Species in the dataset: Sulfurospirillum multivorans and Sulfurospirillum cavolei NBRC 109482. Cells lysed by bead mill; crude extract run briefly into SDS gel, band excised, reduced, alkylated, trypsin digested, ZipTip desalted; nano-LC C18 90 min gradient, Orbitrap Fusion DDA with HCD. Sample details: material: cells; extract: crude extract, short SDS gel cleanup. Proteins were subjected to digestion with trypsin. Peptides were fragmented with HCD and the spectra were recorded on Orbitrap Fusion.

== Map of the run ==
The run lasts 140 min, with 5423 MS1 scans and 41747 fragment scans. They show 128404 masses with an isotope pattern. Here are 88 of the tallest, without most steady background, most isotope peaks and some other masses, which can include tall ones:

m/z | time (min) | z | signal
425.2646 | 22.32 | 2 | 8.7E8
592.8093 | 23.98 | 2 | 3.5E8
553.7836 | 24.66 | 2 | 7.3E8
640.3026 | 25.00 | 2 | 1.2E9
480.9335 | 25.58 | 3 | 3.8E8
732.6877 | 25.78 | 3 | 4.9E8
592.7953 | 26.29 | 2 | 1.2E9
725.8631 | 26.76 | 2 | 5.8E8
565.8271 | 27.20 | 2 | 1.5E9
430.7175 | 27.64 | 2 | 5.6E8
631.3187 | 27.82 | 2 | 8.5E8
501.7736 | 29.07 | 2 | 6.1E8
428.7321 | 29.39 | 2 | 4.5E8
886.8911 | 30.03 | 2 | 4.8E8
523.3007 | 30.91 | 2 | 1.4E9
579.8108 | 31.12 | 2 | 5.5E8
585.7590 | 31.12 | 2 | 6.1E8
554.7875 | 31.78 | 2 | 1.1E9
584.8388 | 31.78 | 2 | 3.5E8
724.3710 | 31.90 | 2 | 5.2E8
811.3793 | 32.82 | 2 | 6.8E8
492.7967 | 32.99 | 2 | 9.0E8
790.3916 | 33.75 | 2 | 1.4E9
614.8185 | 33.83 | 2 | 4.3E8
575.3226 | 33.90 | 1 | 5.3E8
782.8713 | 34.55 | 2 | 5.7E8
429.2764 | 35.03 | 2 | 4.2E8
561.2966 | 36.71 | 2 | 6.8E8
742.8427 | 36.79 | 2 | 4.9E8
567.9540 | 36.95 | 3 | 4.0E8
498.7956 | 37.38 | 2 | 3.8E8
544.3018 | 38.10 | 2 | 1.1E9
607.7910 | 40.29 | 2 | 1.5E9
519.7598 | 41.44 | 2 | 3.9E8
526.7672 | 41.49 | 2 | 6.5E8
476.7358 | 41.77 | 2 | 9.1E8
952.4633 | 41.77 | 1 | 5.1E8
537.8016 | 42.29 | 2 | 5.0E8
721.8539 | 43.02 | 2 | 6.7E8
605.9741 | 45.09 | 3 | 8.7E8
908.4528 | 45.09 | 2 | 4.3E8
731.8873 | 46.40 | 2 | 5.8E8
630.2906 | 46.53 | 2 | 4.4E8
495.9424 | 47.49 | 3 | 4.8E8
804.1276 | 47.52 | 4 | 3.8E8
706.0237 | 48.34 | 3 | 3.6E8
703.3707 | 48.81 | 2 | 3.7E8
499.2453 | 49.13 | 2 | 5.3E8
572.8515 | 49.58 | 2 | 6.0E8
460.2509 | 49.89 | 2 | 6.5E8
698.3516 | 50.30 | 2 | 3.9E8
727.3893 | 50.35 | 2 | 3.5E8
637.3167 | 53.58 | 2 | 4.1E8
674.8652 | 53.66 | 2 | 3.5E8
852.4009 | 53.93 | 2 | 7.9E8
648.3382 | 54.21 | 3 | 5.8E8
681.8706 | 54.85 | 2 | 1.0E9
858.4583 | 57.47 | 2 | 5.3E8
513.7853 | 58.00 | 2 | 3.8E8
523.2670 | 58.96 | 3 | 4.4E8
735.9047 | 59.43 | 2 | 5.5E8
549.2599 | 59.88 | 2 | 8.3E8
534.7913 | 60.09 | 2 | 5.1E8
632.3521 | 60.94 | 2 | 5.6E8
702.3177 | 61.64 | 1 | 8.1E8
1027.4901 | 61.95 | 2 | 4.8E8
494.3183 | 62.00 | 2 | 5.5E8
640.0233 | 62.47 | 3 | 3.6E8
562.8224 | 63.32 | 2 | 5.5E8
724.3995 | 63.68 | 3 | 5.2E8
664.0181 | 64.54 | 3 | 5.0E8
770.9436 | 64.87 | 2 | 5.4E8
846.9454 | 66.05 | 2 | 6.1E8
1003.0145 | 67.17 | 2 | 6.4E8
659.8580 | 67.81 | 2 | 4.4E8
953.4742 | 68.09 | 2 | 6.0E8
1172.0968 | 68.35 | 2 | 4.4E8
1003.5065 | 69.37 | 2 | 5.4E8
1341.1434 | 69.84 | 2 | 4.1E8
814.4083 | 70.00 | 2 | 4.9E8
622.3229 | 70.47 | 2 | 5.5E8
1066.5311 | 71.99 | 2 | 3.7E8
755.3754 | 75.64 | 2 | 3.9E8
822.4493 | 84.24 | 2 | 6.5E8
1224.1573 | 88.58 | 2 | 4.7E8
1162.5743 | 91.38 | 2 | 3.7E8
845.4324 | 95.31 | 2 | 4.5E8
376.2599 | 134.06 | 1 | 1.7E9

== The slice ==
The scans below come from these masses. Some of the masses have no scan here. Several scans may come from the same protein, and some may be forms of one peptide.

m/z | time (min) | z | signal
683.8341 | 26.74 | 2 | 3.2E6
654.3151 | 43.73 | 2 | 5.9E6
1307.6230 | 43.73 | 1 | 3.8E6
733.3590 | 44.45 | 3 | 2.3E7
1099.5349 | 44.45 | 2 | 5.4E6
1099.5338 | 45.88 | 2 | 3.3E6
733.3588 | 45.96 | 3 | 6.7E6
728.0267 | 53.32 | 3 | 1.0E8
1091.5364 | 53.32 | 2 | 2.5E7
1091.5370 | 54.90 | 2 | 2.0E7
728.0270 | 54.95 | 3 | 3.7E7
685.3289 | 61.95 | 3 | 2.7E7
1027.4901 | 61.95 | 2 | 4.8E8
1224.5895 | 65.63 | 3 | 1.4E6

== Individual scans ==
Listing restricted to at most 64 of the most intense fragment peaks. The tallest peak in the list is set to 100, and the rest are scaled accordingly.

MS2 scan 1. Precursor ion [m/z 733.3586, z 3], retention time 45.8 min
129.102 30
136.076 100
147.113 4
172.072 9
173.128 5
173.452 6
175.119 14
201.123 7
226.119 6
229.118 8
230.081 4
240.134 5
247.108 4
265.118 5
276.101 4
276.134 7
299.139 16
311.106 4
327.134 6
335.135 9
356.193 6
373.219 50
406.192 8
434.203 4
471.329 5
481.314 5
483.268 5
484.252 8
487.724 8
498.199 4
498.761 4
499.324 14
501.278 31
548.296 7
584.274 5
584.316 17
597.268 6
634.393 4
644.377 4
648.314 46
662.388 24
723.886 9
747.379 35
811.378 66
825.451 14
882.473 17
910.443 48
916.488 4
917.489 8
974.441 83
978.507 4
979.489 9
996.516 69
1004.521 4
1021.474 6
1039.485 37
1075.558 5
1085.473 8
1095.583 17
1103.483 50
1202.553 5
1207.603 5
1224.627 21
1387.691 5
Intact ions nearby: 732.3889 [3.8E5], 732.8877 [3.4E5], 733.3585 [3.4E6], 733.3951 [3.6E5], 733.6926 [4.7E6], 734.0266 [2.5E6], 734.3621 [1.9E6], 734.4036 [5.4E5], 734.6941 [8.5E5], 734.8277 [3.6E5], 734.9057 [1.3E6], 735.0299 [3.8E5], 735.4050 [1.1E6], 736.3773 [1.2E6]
Peptide: KIGTVYYGNVEYYM[+15.9949]QPTR (confidence 99%)
Protein: L-asparagine amidohydrolase (ansA, A0AA86AQI4)
Ions assigned: 136.076 is imm. Y, 974.441 is y7, 996.516 is b9, 811.378 is y6, 1103.483 is y8, 373.219 is y3, 910.443 is y7-CH4SO, 648.314 is y5, 1039.485 is y8-CH4SO, 747.379 is y6-CH4SO, 501.278 is y4, 662.388 is b6, 1224.627 is b11, 1095.583 is b10, 584.316 is y5-CH4SO, 882.473 is b8, 299.139 is int YY-CO, 175.119 is y1, 825.451 is b7, 499.324 is b5, 979.489 is b9-NH3, 172.072 is int GN, 335.135 is int YGN, 484.252 is y4-NH3, 1085.473 is y8-H2O, 406.192 is y6^2, 487.724 is y7^2, 229.118 is int VE, 201.123 is int TV, 548.296 is b10^2, 327.134 is int YY, 356.193 is y3-NH3, 226.119 is int QP, 481.314 is b5-H2O, 1207.603 is b11-NH3, 483.268 is y4-H2O, 471.329 is a5, 173.128 is int TV-CO, 1202.553 is y9, 1387.691 is b12, 276.101 is int M[+15.9949]Q, 978.507 is b9-H2O, 634.393 is a6, 498.199 is int YYGN, 434.203 is int YGNV, 311.106 is int YM[+15.9949], 644.377 is b6-H2O, 498.761 is b9^2

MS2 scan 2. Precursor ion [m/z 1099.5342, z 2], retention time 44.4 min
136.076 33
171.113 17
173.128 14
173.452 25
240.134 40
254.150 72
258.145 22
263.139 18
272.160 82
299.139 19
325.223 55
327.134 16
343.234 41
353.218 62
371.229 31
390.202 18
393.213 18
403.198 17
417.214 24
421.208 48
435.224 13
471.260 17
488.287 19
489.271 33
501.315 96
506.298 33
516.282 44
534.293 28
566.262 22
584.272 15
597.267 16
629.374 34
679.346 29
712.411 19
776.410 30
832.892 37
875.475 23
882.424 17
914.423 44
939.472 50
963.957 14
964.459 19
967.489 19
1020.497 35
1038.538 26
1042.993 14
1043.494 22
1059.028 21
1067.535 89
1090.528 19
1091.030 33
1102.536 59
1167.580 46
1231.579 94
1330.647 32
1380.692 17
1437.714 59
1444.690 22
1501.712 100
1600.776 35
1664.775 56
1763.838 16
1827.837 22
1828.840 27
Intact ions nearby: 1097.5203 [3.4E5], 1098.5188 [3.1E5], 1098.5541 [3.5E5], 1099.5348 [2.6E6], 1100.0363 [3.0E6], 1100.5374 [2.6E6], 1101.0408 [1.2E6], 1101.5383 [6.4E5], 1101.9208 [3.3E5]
Peptide: IGTVYYGNVEYYM[+15.9949]QPTRK (confidence 99%)
Protein: L-asparagine amidohydrolase (ansA, A0AA86AQI4)
Ions assigned: 1501.712 is y12, 501.315 is y4, 1231.579 is y9, 1067.535 is precursor-CH4SO^2, 272.160 is b3, 254.150 is b3-H2O, 353.218 is b4-H2O, 1102.536 is y8, 1437.714 is y12-CH4SO, 1664.775 is y13, 939.472 is y7, 421.208 is int GTVY, 1167.580 is y9-CH4SO, 914.423 is y14^2, 516.282 is b5-H2O, 343.234 is a4, 240.134 is int GTV-H2O, 832.892 is y13^2, 1600.776 is y13-CH4SO, 629.374 is y5, 136.076 is imm. Y, 1091.030 is precursor-NH3^2, 506.298 is a5, 1330.647 is y10, 371.229 is b4, 776.410 is y6, 679.346 is b6-H2O, 534.293 is b5, 1828.840 is y14 isotope, 1038.538 is y8-CH4SO, 875.475 is y7-CH4SO, 1444.690 is y11, 1827.837 is y14, 258.145 is int GTV, 1043.494 is y17^2 isotope, 964.459 is y15^2 isotope, 967.489 is b9, 299.139 is int YY-CO, 712.411 is y6-CH4SO, 1090.528 is precursor-H2O^2, 263.139 is int VY, 171.113 is b2, 1380.692 is y11-CH4SO, 882.424 is y14-CH4SO^2, 327.134 is int YY, 1763.838 is y14-CH4SO, 963.957 is y15^2, 1042.993 is y17^2

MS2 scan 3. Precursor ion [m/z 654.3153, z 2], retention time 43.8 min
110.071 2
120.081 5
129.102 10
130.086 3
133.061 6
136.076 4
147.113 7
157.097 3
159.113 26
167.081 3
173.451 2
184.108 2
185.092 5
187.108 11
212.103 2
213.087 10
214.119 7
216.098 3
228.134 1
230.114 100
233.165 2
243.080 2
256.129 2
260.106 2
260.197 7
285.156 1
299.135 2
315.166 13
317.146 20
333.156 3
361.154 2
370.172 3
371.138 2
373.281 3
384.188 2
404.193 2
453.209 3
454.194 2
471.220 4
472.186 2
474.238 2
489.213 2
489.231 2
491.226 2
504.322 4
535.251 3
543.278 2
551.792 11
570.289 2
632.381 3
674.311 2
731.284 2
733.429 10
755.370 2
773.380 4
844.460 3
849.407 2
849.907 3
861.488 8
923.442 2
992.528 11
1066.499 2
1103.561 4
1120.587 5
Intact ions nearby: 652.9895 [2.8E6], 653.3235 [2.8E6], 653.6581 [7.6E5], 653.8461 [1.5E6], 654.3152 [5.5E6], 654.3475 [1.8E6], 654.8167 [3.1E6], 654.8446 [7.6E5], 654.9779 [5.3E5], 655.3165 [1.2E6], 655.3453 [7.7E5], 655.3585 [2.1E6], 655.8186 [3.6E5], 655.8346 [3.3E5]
Peptide: VNTSSVNAFASPN (confidence 99%)
Protein: L-asparagine amidohydrolase (ansA, A0AA86AQI4)
Ions assigned: 230.114 is y2, 159.113 is int SV-CO, 317.146 is y3, 315.166 is b3, 187.108 is int SV, 213.087 is y2-NH3, 214.119 is b2, 133.061 is y1, 185.092 is int SP, 120.081 is imm. F, 773.380 is b8, 471.220 is b5-H2O, 157.097 is int SP-CO, 216.098 is int NT, 370.172 is y4-H2O, 333.156 is int NAF, 167.081 is int SP-H2O, 535.251 is y5, 755.370 is b8-H2O, 299.135 is y3-H2O, 256.129 is int ASP, 212.103 is y2-H2O, 570.289 is b6-H2O, 384.188 is b4-H2O, 404.193 is int NAFA, 489.231 is b5, 285.156 is int VNA

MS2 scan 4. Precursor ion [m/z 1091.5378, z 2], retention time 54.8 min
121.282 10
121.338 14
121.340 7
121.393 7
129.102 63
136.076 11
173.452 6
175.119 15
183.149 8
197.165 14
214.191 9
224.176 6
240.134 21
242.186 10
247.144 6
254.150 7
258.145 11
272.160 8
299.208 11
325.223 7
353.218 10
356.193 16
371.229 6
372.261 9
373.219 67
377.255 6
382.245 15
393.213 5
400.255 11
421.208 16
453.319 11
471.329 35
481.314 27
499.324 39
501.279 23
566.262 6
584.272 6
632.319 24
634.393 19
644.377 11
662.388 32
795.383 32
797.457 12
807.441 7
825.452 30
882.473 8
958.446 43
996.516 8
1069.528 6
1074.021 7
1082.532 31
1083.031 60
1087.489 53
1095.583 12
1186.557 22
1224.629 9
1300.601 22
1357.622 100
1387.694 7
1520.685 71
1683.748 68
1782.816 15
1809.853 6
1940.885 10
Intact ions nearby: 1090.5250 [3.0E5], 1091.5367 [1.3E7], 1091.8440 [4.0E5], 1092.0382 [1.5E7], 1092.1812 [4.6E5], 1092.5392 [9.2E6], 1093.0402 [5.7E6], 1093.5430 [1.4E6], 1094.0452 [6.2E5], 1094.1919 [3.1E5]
Relative to scan 1, the neutral mass is about 15.99 Da lighter. The peaks in common include scan 1's b8, b9, b10, b11, b12, y1, y3 and y4. Moved by the same mass: scan 1's y5 to 632.319, y6 to 795.383, y7 to 958.446, y8 to 1087.489, y9 to 1186.557.
Peptide: KIGTVYYGNVEYYMQPTR (confidence 99%)
Protein: L-asparagine amidohydrolase (ansA, A0AA86AQI4)
Ions assigned: 1357.622 is y11, 1520.685 is y12, 1683.748 is y13, 373.219 is y3, 1083.031 is precursor-NH3^2, 1087.489 is y8, 958.446 is y7, 499.324 is b5, 471.329 is a5, 662.388 is b6, 795.383 is y6, 1082.532 is precursor-H2O^2, 825.452 is b7, 481.314 is b5-H2O, 632.319 is y5, 501.279 is y4, 1186.557 is y9, 1300.601 is y10, 240.134 is int GTV-H2O, 634.393 is a6, 356.193 is y3-NH3, 421.208 is int GTVY, 175.119 is y1, 382.245 is b4-H2O, 1782.816 is y14, 1095.583 is b10, 797.457 is a7, 400.255 is b4, 136.076 is imm. Y, 299.208 is b3, 258.145 is int GTV, 644.377 is b6-H2O, 242.186 is b2, 1940.885 is y16, 1224.629 is b11, 214.191 is a2, 372.261 is a4, 882.473 is b8, 996.516 is b9, 272.160 is int IGT, 807.441 is b7-H2O, 254.150 is int IGT-H2O, 1387.694 is b12, 371.229 is int IGTV, 1809.853 is b15, 224.176 is b2-H2O

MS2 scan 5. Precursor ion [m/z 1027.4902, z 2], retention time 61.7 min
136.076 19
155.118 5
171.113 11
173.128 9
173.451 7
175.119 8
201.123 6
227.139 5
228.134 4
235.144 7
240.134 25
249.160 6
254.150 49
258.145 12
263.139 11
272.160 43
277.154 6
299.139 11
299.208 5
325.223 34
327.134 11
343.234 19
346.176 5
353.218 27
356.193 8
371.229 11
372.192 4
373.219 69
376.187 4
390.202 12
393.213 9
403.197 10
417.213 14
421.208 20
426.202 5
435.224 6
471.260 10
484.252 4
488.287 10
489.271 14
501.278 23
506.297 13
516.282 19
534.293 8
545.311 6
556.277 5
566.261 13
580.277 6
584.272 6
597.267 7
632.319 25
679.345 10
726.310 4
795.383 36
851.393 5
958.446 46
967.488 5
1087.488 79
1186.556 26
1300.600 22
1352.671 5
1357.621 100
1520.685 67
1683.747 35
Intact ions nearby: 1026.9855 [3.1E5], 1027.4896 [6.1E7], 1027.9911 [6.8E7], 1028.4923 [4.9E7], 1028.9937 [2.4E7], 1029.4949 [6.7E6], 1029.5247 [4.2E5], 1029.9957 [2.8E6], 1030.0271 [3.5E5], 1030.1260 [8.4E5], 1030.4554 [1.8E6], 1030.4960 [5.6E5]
Relative to scan 4, the neutral mass is about 128.10 Da lighter. Shared peaks include scan 4's y6, y7, y8, y9, y10, y11, y12 and y13. Moved by the same mass: that scan's b3 to 171.113 (b2 here), b4 to 272.160 (b3 here), b5 to 371.229 (b4 here), b6 to 534.293 (b5 here), b10 to 967.488 (b9 here).
Peptide: IGTVYYGNVEYYMQPTR (confidence 99%)
Protein: L-asparagine amidohydrolase (ansA, A0AA86AQI4)
Ions assigned: 1357.621 is y11, 1087.488 is y8, 373.219 is y3, 1520.685 is y12, 254.150 is b3-H2O, 958.446 is y7, 272.160 is b3, 795.383 is y6, 1683.747 is y13, 353.218 is b4-H2O, 1186.556 is y9, 632.319 is y5, 240.134 is int GTV-H2O, 501.278 is y4, 1300.600 is y10, 421.208 is int GTVY, 343.234 is a4, 516.282 is b5-H2O, 136.076 is imm. Y, 506.297 is a5, 258.145 is int GTV, 171.113 is b2, 263.139 is int VY, 327.134 is int YY, 371.229 is b4, 299.139 is int YY-CO, 679.345 is b6-H2O, 173.128 is int TV-CO, 175.119 is y1, 356.193 is y3-NH3, 534.293 is b5, 235.144 is int VY-CO, 201.123 is int TV, 426.202 is int VYY, 851.393 is b8-NH3, 967.488 is b9, 484.252 is y4-NH3

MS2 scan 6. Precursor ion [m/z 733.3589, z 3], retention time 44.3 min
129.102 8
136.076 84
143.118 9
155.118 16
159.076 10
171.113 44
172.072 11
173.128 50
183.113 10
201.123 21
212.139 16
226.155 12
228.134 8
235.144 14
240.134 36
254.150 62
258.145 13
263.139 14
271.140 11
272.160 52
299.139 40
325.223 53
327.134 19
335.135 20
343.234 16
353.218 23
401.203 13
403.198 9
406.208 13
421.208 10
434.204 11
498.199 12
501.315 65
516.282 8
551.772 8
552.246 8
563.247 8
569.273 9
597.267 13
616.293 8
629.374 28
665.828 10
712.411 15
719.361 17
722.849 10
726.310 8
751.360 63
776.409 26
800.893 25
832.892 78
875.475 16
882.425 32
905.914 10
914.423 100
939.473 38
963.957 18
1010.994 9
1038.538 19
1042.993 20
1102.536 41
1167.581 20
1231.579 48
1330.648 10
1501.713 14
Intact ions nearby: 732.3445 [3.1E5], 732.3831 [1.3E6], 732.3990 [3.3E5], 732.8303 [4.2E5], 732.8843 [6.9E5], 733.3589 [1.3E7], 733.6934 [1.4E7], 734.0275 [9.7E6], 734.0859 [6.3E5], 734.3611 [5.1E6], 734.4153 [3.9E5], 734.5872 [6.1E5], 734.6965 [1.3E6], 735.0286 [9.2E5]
Same neutral mass as scan 2, in a different charge state and at about the same time. Shared peaks include scan 2's y8, y9, y10, y12, y13^2, y14^2, y15^2 and y17^2.
Peptide: IGTVYYGNVEYYM[+15.9949]QPTRK (confidence 99%)
Protein: L-asparagine amidohydrolase (ansA, A0AA86AQI4)
Ions assigned: 914.423 is y14^2, 136.076 is imm. Y, 832.892 is y13^2, 501.315 is y4, 751.360 is y12^2, 254.150 is b3-H2O, 272.160 is b3, 173.128 is int TV-CO, 1231.579 is y9, 171.113 is b2, 1102.536 is y8, 299.139 is int YY-CO, 939.473 is y7, 240.134 is int GTV-H2O, 882.425 is y14-CH4SO^2, 629.374 is y5, 776.409 is y6, 800.893 is y13-CH4SO^2, 353.218 is b4-H2O, 201.123 is int TV, 1167.581 is y9-CH4SO, 1042.993 is y17^2, 335.135 is int YGN, 1038.538 is y8-CH4SO, 327.134 is int YY, 963.957 is y15^2, 719.361 is y12-CH4SO^2, 875.475 is y7-CH4SO, 712.411 is y6-CH4SO, 263.139 is int VY, 235.144 is int VY-CO, 1501.713 is y12, 258.145 is int GTV, 498.199 is int YYGN, 172.072 is int GN, 271.140 is int GNV, 434.204 is int YGNV, 722.849 is y11^2, 421.208 is int GTVY, 665.828 is y10^2, 1330.648 is y10, 159.076 is int GT, 905.914 is y14-NH3^2, 183.113 is int TV-H2O, 1010.994 is y17-CH4SO^2, 143.118 is a2, 129.102 is y1-H2O, 551.772 is y8^2, 516.282 is b5-H2O, 616.293 is y9^2

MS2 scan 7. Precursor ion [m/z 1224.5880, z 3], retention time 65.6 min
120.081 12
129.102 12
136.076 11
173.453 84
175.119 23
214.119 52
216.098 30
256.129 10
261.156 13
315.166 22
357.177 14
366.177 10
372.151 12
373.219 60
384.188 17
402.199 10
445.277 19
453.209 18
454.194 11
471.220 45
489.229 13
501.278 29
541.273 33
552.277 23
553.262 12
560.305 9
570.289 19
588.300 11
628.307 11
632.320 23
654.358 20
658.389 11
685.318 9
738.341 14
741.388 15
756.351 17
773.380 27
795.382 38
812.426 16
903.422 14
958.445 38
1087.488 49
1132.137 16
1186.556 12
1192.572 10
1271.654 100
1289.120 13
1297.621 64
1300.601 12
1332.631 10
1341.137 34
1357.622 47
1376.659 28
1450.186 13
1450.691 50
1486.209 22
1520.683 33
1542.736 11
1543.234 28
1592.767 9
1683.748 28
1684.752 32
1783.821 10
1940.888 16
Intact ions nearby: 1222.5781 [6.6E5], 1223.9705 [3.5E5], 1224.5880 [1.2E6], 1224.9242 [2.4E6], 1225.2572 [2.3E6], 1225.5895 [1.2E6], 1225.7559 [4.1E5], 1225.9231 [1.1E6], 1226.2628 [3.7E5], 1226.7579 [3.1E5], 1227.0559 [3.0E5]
Peptide: VNTSSVNAFASPNSGK[+57.0215]IGTVYYGNVEYYMQPTR (confidence 35%); another sequence or form (confidence 65%)
Protein: L-asparagine amidohydrolase (ansA, A0AA86AQI4), if the peptide is right
Ions assigned: 1297.621 is y22^2, 373.219 is y3, 214.119 is b2, 1087.488 is y8, 1357.622 is y11, 471.220 is b5-H2O, 958.445 is y7, 795.382 is y6, 1341.137 is y23^2, 541.273 is int PNSGK[+57.0215], 1520.683 is y12, 1684.752 is y13 isotope, 216.098 is int NT, 501.278 is y4, 1543.234 is y27^2 isotope, 1683.748 is y13, 773.380 is b8, 632.320 is y5, 175.119 is y1, 315.166 is b3, 654.358 is int PNSGK[+57.0215]I, 570.289 is b6-H2O, 384.188 is b4-H2O, 756.351 is b8-NH3, 1940.888 is y16, 903.422 is b9-NH3, 1289.120 is y22-NH3^2, 489.229 is b5, 1450.186 is y25^2, 1186.556 is y9, 120.081 is imm. F, 1300.601 is y10, 1542.736 is y27^2, 588.300 is b6, 136.076 is imm. Y, 1332.631 is y23-NH3^2, 402.199 is b4, 256.129 is int ASP, 560.305 is a6, 685.318 is b7-NH3

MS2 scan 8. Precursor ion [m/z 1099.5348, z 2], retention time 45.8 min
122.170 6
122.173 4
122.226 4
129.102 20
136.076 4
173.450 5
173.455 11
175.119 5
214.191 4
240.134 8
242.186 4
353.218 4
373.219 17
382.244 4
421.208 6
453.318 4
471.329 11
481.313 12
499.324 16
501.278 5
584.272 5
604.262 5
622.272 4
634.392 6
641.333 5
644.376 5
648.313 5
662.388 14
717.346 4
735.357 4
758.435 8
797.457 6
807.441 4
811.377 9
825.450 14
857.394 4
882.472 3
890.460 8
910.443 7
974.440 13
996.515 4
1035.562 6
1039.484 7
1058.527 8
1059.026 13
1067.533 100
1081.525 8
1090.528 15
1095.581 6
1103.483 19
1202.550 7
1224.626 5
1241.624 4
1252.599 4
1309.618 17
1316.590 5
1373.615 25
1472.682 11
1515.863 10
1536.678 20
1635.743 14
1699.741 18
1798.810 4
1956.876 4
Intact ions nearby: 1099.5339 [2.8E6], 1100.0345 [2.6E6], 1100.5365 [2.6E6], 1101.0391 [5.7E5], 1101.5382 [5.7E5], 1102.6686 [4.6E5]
Same neutral mass as scan 1, at another charge and at about the same time. Shared peaks include scan 1's y1, y3, y4, y5, y6, y7, y8 and y9.
Peptide: KIGTVYYGNVEYYM[+15.9949]QPTR (confidence 99%)
Protein: L-asparagine amidohydrolase (ansA, A0AA86AQI4)
Ions assigned: 1067.533 is precursor-CH4SO^2, 1373.615 is y11, 1536.678 is y12, 1103.483 is y8, 1699.741 is y13, 373.219 is y3, 1309.618 is y11-CH4SO, 499.324 is b5, 1090.528 is precursor-H2O^2, 825.450 is b7, 662.388 is b6, 1635.743 is y13-CH4SO, 974.440 is y7, 481.313 is b5-H2O, 1472.682 is y12-CH4SO, 471.329 is a5, 811.377 is y6, 910.443 is y7-CH4SO, 1202.550 is y9, 1039.484 is y8-CH4SO, 634.392 is a6, 797.457 is a7, 1095.581 is b10, 421.208 is int GTVY, 1316.590 is y10, 648.313 is y5, 1224.626 is b11, 644.376 is b6-H2O, 501.278 is y4, 175.119 is y1, 996.515 is b9, 136.076 is imm. Y, 1252.599 is y10-CH4SO, 807.441 is b7-H2O, 382.244 is b4-H2O, 1798.810 is y14, 214.191 is a2, 242.186 is b2, 1956.876 is y16, 882.472 is b8

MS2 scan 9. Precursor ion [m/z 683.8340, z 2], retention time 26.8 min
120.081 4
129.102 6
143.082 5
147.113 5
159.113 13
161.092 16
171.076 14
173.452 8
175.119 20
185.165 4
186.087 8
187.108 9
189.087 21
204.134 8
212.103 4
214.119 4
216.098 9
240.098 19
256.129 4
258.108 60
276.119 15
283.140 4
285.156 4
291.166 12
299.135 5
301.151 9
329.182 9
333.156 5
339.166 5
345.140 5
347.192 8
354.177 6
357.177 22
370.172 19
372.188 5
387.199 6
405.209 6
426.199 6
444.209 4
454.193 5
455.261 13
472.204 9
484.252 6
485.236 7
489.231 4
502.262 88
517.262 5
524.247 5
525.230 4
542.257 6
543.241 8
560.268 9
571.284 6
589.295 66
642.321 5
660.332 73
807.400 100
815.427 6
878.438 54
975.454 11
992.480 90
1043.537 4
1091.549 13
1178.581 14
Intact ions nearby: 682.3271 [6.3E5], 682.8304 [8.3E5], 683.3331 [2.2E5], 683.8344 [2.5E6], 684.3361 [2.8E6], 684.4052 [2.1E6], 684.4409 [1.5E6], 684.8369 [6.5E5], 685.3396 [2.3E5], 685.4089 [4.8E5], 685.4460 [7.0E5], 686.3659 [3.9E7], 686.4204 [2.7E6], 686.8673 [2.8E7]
Peptide: TSSVNAFASPNSGK (confidence 99%)
Protein: L-asparagine amidohydrolase (ansA, A0AA86AQI4)
Ions assigned: 807.400 is y8, 992.480 is y10, 502.262 is y5, 660.332 is y7, 589.295 is y6, 258.108 is b3-H2O, 878.438 is y9, 357.177 is b4-H2O, 189.087 is b2, 370.172 is int ASPN, 161.092 is a2, 276.119 is b3, 1178.581 is y12, 171.076 is b2-H2O, 1091.549 is y11, 291.166 is y3, 975.454 is y10-NH3, 472.204 is b5-NH3, 187.108 is y2-NH3, 301.151 is int SVN, 560.268 is b6, 204.134 is y2, 543.241 is b6-NH3, 186.087 is int NA, 485.236 is y5-NH3, 571.284 is y6-H2O, 129.102 is y1-H2O, 484.252 is y5-H2O, 542.257 is b6-H2O, 387.199 is y4-H2O, 405.209 is y4, 333.156 is int NAF, 299.135 is int SPN, 372.188 is int SVNA, 642.321 is y7-H2O, 147.113 is y1, 212.103 is int PN, 256.129 is int ASP, 214.119 is int VN, 285.156 is int VNA, 120.081 is imm. F, 283.140 is int SVN-H2O, 489.231 is b5

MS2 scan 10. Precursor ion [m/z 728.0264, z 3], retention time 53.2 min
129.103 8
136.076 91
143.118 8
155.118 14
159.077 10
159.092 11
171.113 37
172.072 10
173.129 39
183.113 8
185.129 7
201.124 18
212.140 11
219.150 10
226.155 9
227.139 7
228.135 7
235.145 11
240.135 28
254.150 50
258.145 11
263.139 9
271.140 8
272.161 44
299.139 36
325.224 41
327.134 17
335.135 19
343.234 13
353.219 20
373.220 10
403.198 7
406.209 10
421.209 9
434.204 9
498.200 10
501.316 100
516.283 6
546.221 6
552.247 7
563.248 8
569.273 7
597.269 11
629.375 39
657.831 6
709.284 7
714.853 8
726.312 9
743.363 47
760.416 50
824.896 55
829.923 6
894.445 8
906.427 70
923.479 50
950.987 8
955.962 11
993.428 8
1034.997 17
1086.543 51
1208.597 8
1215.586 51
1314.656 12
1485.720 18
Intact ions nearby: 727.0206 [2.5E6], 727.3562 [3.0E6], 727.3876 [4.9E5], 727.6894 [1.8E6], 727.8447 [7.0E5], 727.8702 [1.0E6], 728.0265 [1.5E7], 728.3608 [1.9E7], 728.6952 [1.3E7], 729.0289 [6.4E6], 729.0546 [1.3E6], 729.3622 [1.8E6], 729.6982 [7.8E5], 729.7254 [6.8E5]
Relative to scan 2, this peptide measures about 16.00 Da lighter. Recurring here: that scan's b2, b3, y4 and y5. Moved by the same mass: scan 2's y6 to 760.416, y7 to 923.479, y8 to 1086.543, y9 to 1215.586, y10 to 1314.656.
Peptide: IGTVYYGNVEYYMQPTRK (confidence 99%)
Protein: L-asparagine amidohydrolase (ansA, A0AA86AQI4)
Ions assigned: 501.316 is y4, 136.076 is imm. Y, 906.427 is y14^2, 824.896 is y13^2, 1215.586 is y9, 1086.543 is y8, 923.479 is y7, 254.150 is b3-H2O, 760.416 is y6, 743.363 is y12^2, 272.161 is b3, 629.375 is y5, 173.129 is int TV-CO, 171.113 is b2, 299.139 is int YY-CO, 240.135 is int GTV-H2O, 353.219 is b4-H2O, 335.135 is int YGN, 1485.720 is y12, 201.124 is int TV, 327.134 is int YY, 1034.997 is y17^2, 1314.656 is y10, 955.962 is y15^2, 235.145 is int VY-CO, 258.145 is int GTV, 172.072 is int GN, 498.200 is int YYGN, 159.077 is int GT, 263.139 is int VY, 434.204 is int YGNV, 421.209 is int GTVY, 143.118 is a2, 129.103 is y1-H2O, 714.853 is y11^2, 271.140 is int GNV, 183.113 is int TV-H2O, 516.283 is b5-H2O, 657.831 is y10^2

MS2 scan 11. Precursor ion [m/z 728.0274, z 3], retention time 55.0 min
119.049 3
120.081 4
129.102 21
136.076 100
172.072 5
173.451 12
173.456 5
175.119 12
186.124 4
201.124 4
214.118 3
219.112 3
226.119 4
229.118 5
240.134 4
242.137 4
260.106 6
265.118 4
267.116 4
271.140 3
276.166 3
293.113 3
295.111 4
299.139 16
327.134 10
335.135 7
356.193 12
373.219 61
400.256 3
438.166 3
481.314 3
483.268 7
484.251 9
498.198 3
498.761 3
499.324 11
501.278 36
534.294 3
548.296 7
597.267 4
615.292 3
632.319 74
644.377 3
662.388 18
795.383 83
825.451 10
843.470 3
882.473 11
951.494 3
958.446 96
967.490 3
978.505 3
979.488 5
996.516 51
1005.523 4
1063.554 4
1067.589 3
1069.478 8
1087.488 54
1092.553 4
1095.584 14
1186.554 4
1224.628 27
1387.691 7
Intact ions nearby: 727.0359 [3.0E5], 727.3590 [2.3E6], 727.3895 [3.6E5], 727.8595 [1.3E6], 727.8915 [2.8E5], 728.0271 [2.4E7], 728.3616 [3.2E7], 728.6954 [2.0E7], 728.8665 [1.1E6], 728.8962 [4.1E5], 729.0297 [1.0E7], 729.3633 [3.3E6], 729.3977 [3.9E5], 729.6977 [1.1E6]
Same neutral mass as scan 4, at another charge and at about the same time. Recurring here: that scan's y1, y3, y4, y5, y6, y7, y8 and y9.
Peptide: KIGTVYYGNVEYYMQPTR (confidence 99%)
Protein: L-asparagine amidohydrolase (ansA, A0AA86AQI4)
Ions assigned: 136.076 is imm. Y, 958.446 is y7, 795.383 is y6, 632.319 is y5, 373.219 is y3, 1087.488 is y8, 996.516 is b9, 501.278 is y4, 1224.628 is b11, 662.388 is b6, 299.139 is int YY-CO, 1095.584 is b10, 175.119 is y1, 356.193 is y3-NH3, 882.473 is b8, 499.324 is b5, 825.451 is b7, 327.134 is int YY, 484.251 is y4-NH3, 1069.478 is y8-H2O, 1387.691 is b12, 548.296 is b10^2, 335.135 is int YGN, 483.268 is y4-H2O, 260.106 is int MQ, 229.118 is int VE, 172.072 is int GN, 979.488 is b9-NH3, 265.118 is int EY-CO, 267.116 is int YM-CO, 295.111 is int YM, 1186.554 is y9, 226.119 is int QP, 201.124 is int TV, 242.137 is y4-H2O^2, 186.124 is int NV-CO, 498.761 is b9^2, 276.166 is y2, 400.256 is b4, 481.314 is b5-H2O, 293.113 is int EY, 978.505 is b9-H2O, 498.198 is int YYGN, 644.377 is b6-H2O, 1067.589 is a10, 214.118 is int NV, 615.292 is y5-NH3, 271.140 is int GNV

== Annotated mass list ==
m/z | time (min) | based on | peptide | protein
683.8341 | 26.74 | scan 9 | TSSVNAFASPNSGK | ansA
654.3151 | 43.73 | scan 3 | VNTSSVNAFASPN | ansA
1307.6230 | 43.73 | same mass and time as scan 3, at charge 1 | VNTSSVNAFASPN | ansA
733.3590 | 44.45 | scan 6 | IGTVYYGNVEYYM[+15.9949]QPTRK | ansA
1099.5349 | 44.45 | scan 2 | IGTVYYGNVEYYM[+15.9949]QPTRK | ansA
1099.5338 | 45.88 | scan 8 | KIGTVYYGNVEYYM[+15.9949]QPTR | ansA
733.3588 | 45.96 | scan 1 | KIGTVYYGNVEYYM[+15.9949]QPTR | ansA
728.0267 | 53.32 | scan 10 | IGTVYYGNVEYYMQPTRK | ansA
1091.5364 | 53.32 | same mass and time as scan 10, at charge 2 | IGTVYYGNVEYYMQPTRK | ansA
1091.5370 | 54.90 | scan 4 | KIGTVYYGNVEYYMQPTR | ansA
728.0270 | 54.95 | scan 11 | KIGTVYYGNVEYYMQPTR | ansA
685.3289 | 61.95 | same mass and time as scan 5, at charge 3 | IGTVYYGNVEYYMQPTR | ansA
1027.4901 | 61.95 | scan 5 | IGTVYYGNVEYYMQPTR | ansA
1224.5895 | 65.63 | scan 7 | VNTSSVNAFASPNSGK[+57.0215]IGTVYYGNVEYYMQPTR (only a guess) | ansA, if the peptide is right

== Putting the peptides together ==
- Scans 1, 2, 3, 4, 5, 6, 8, 9, 10 and 11: 5 peptides of L-asparagine amidohydrolase (ansA, A0AA86AQI4). These scans cover residues 185-218 of its 348 residues. Scan 7 may belong here too.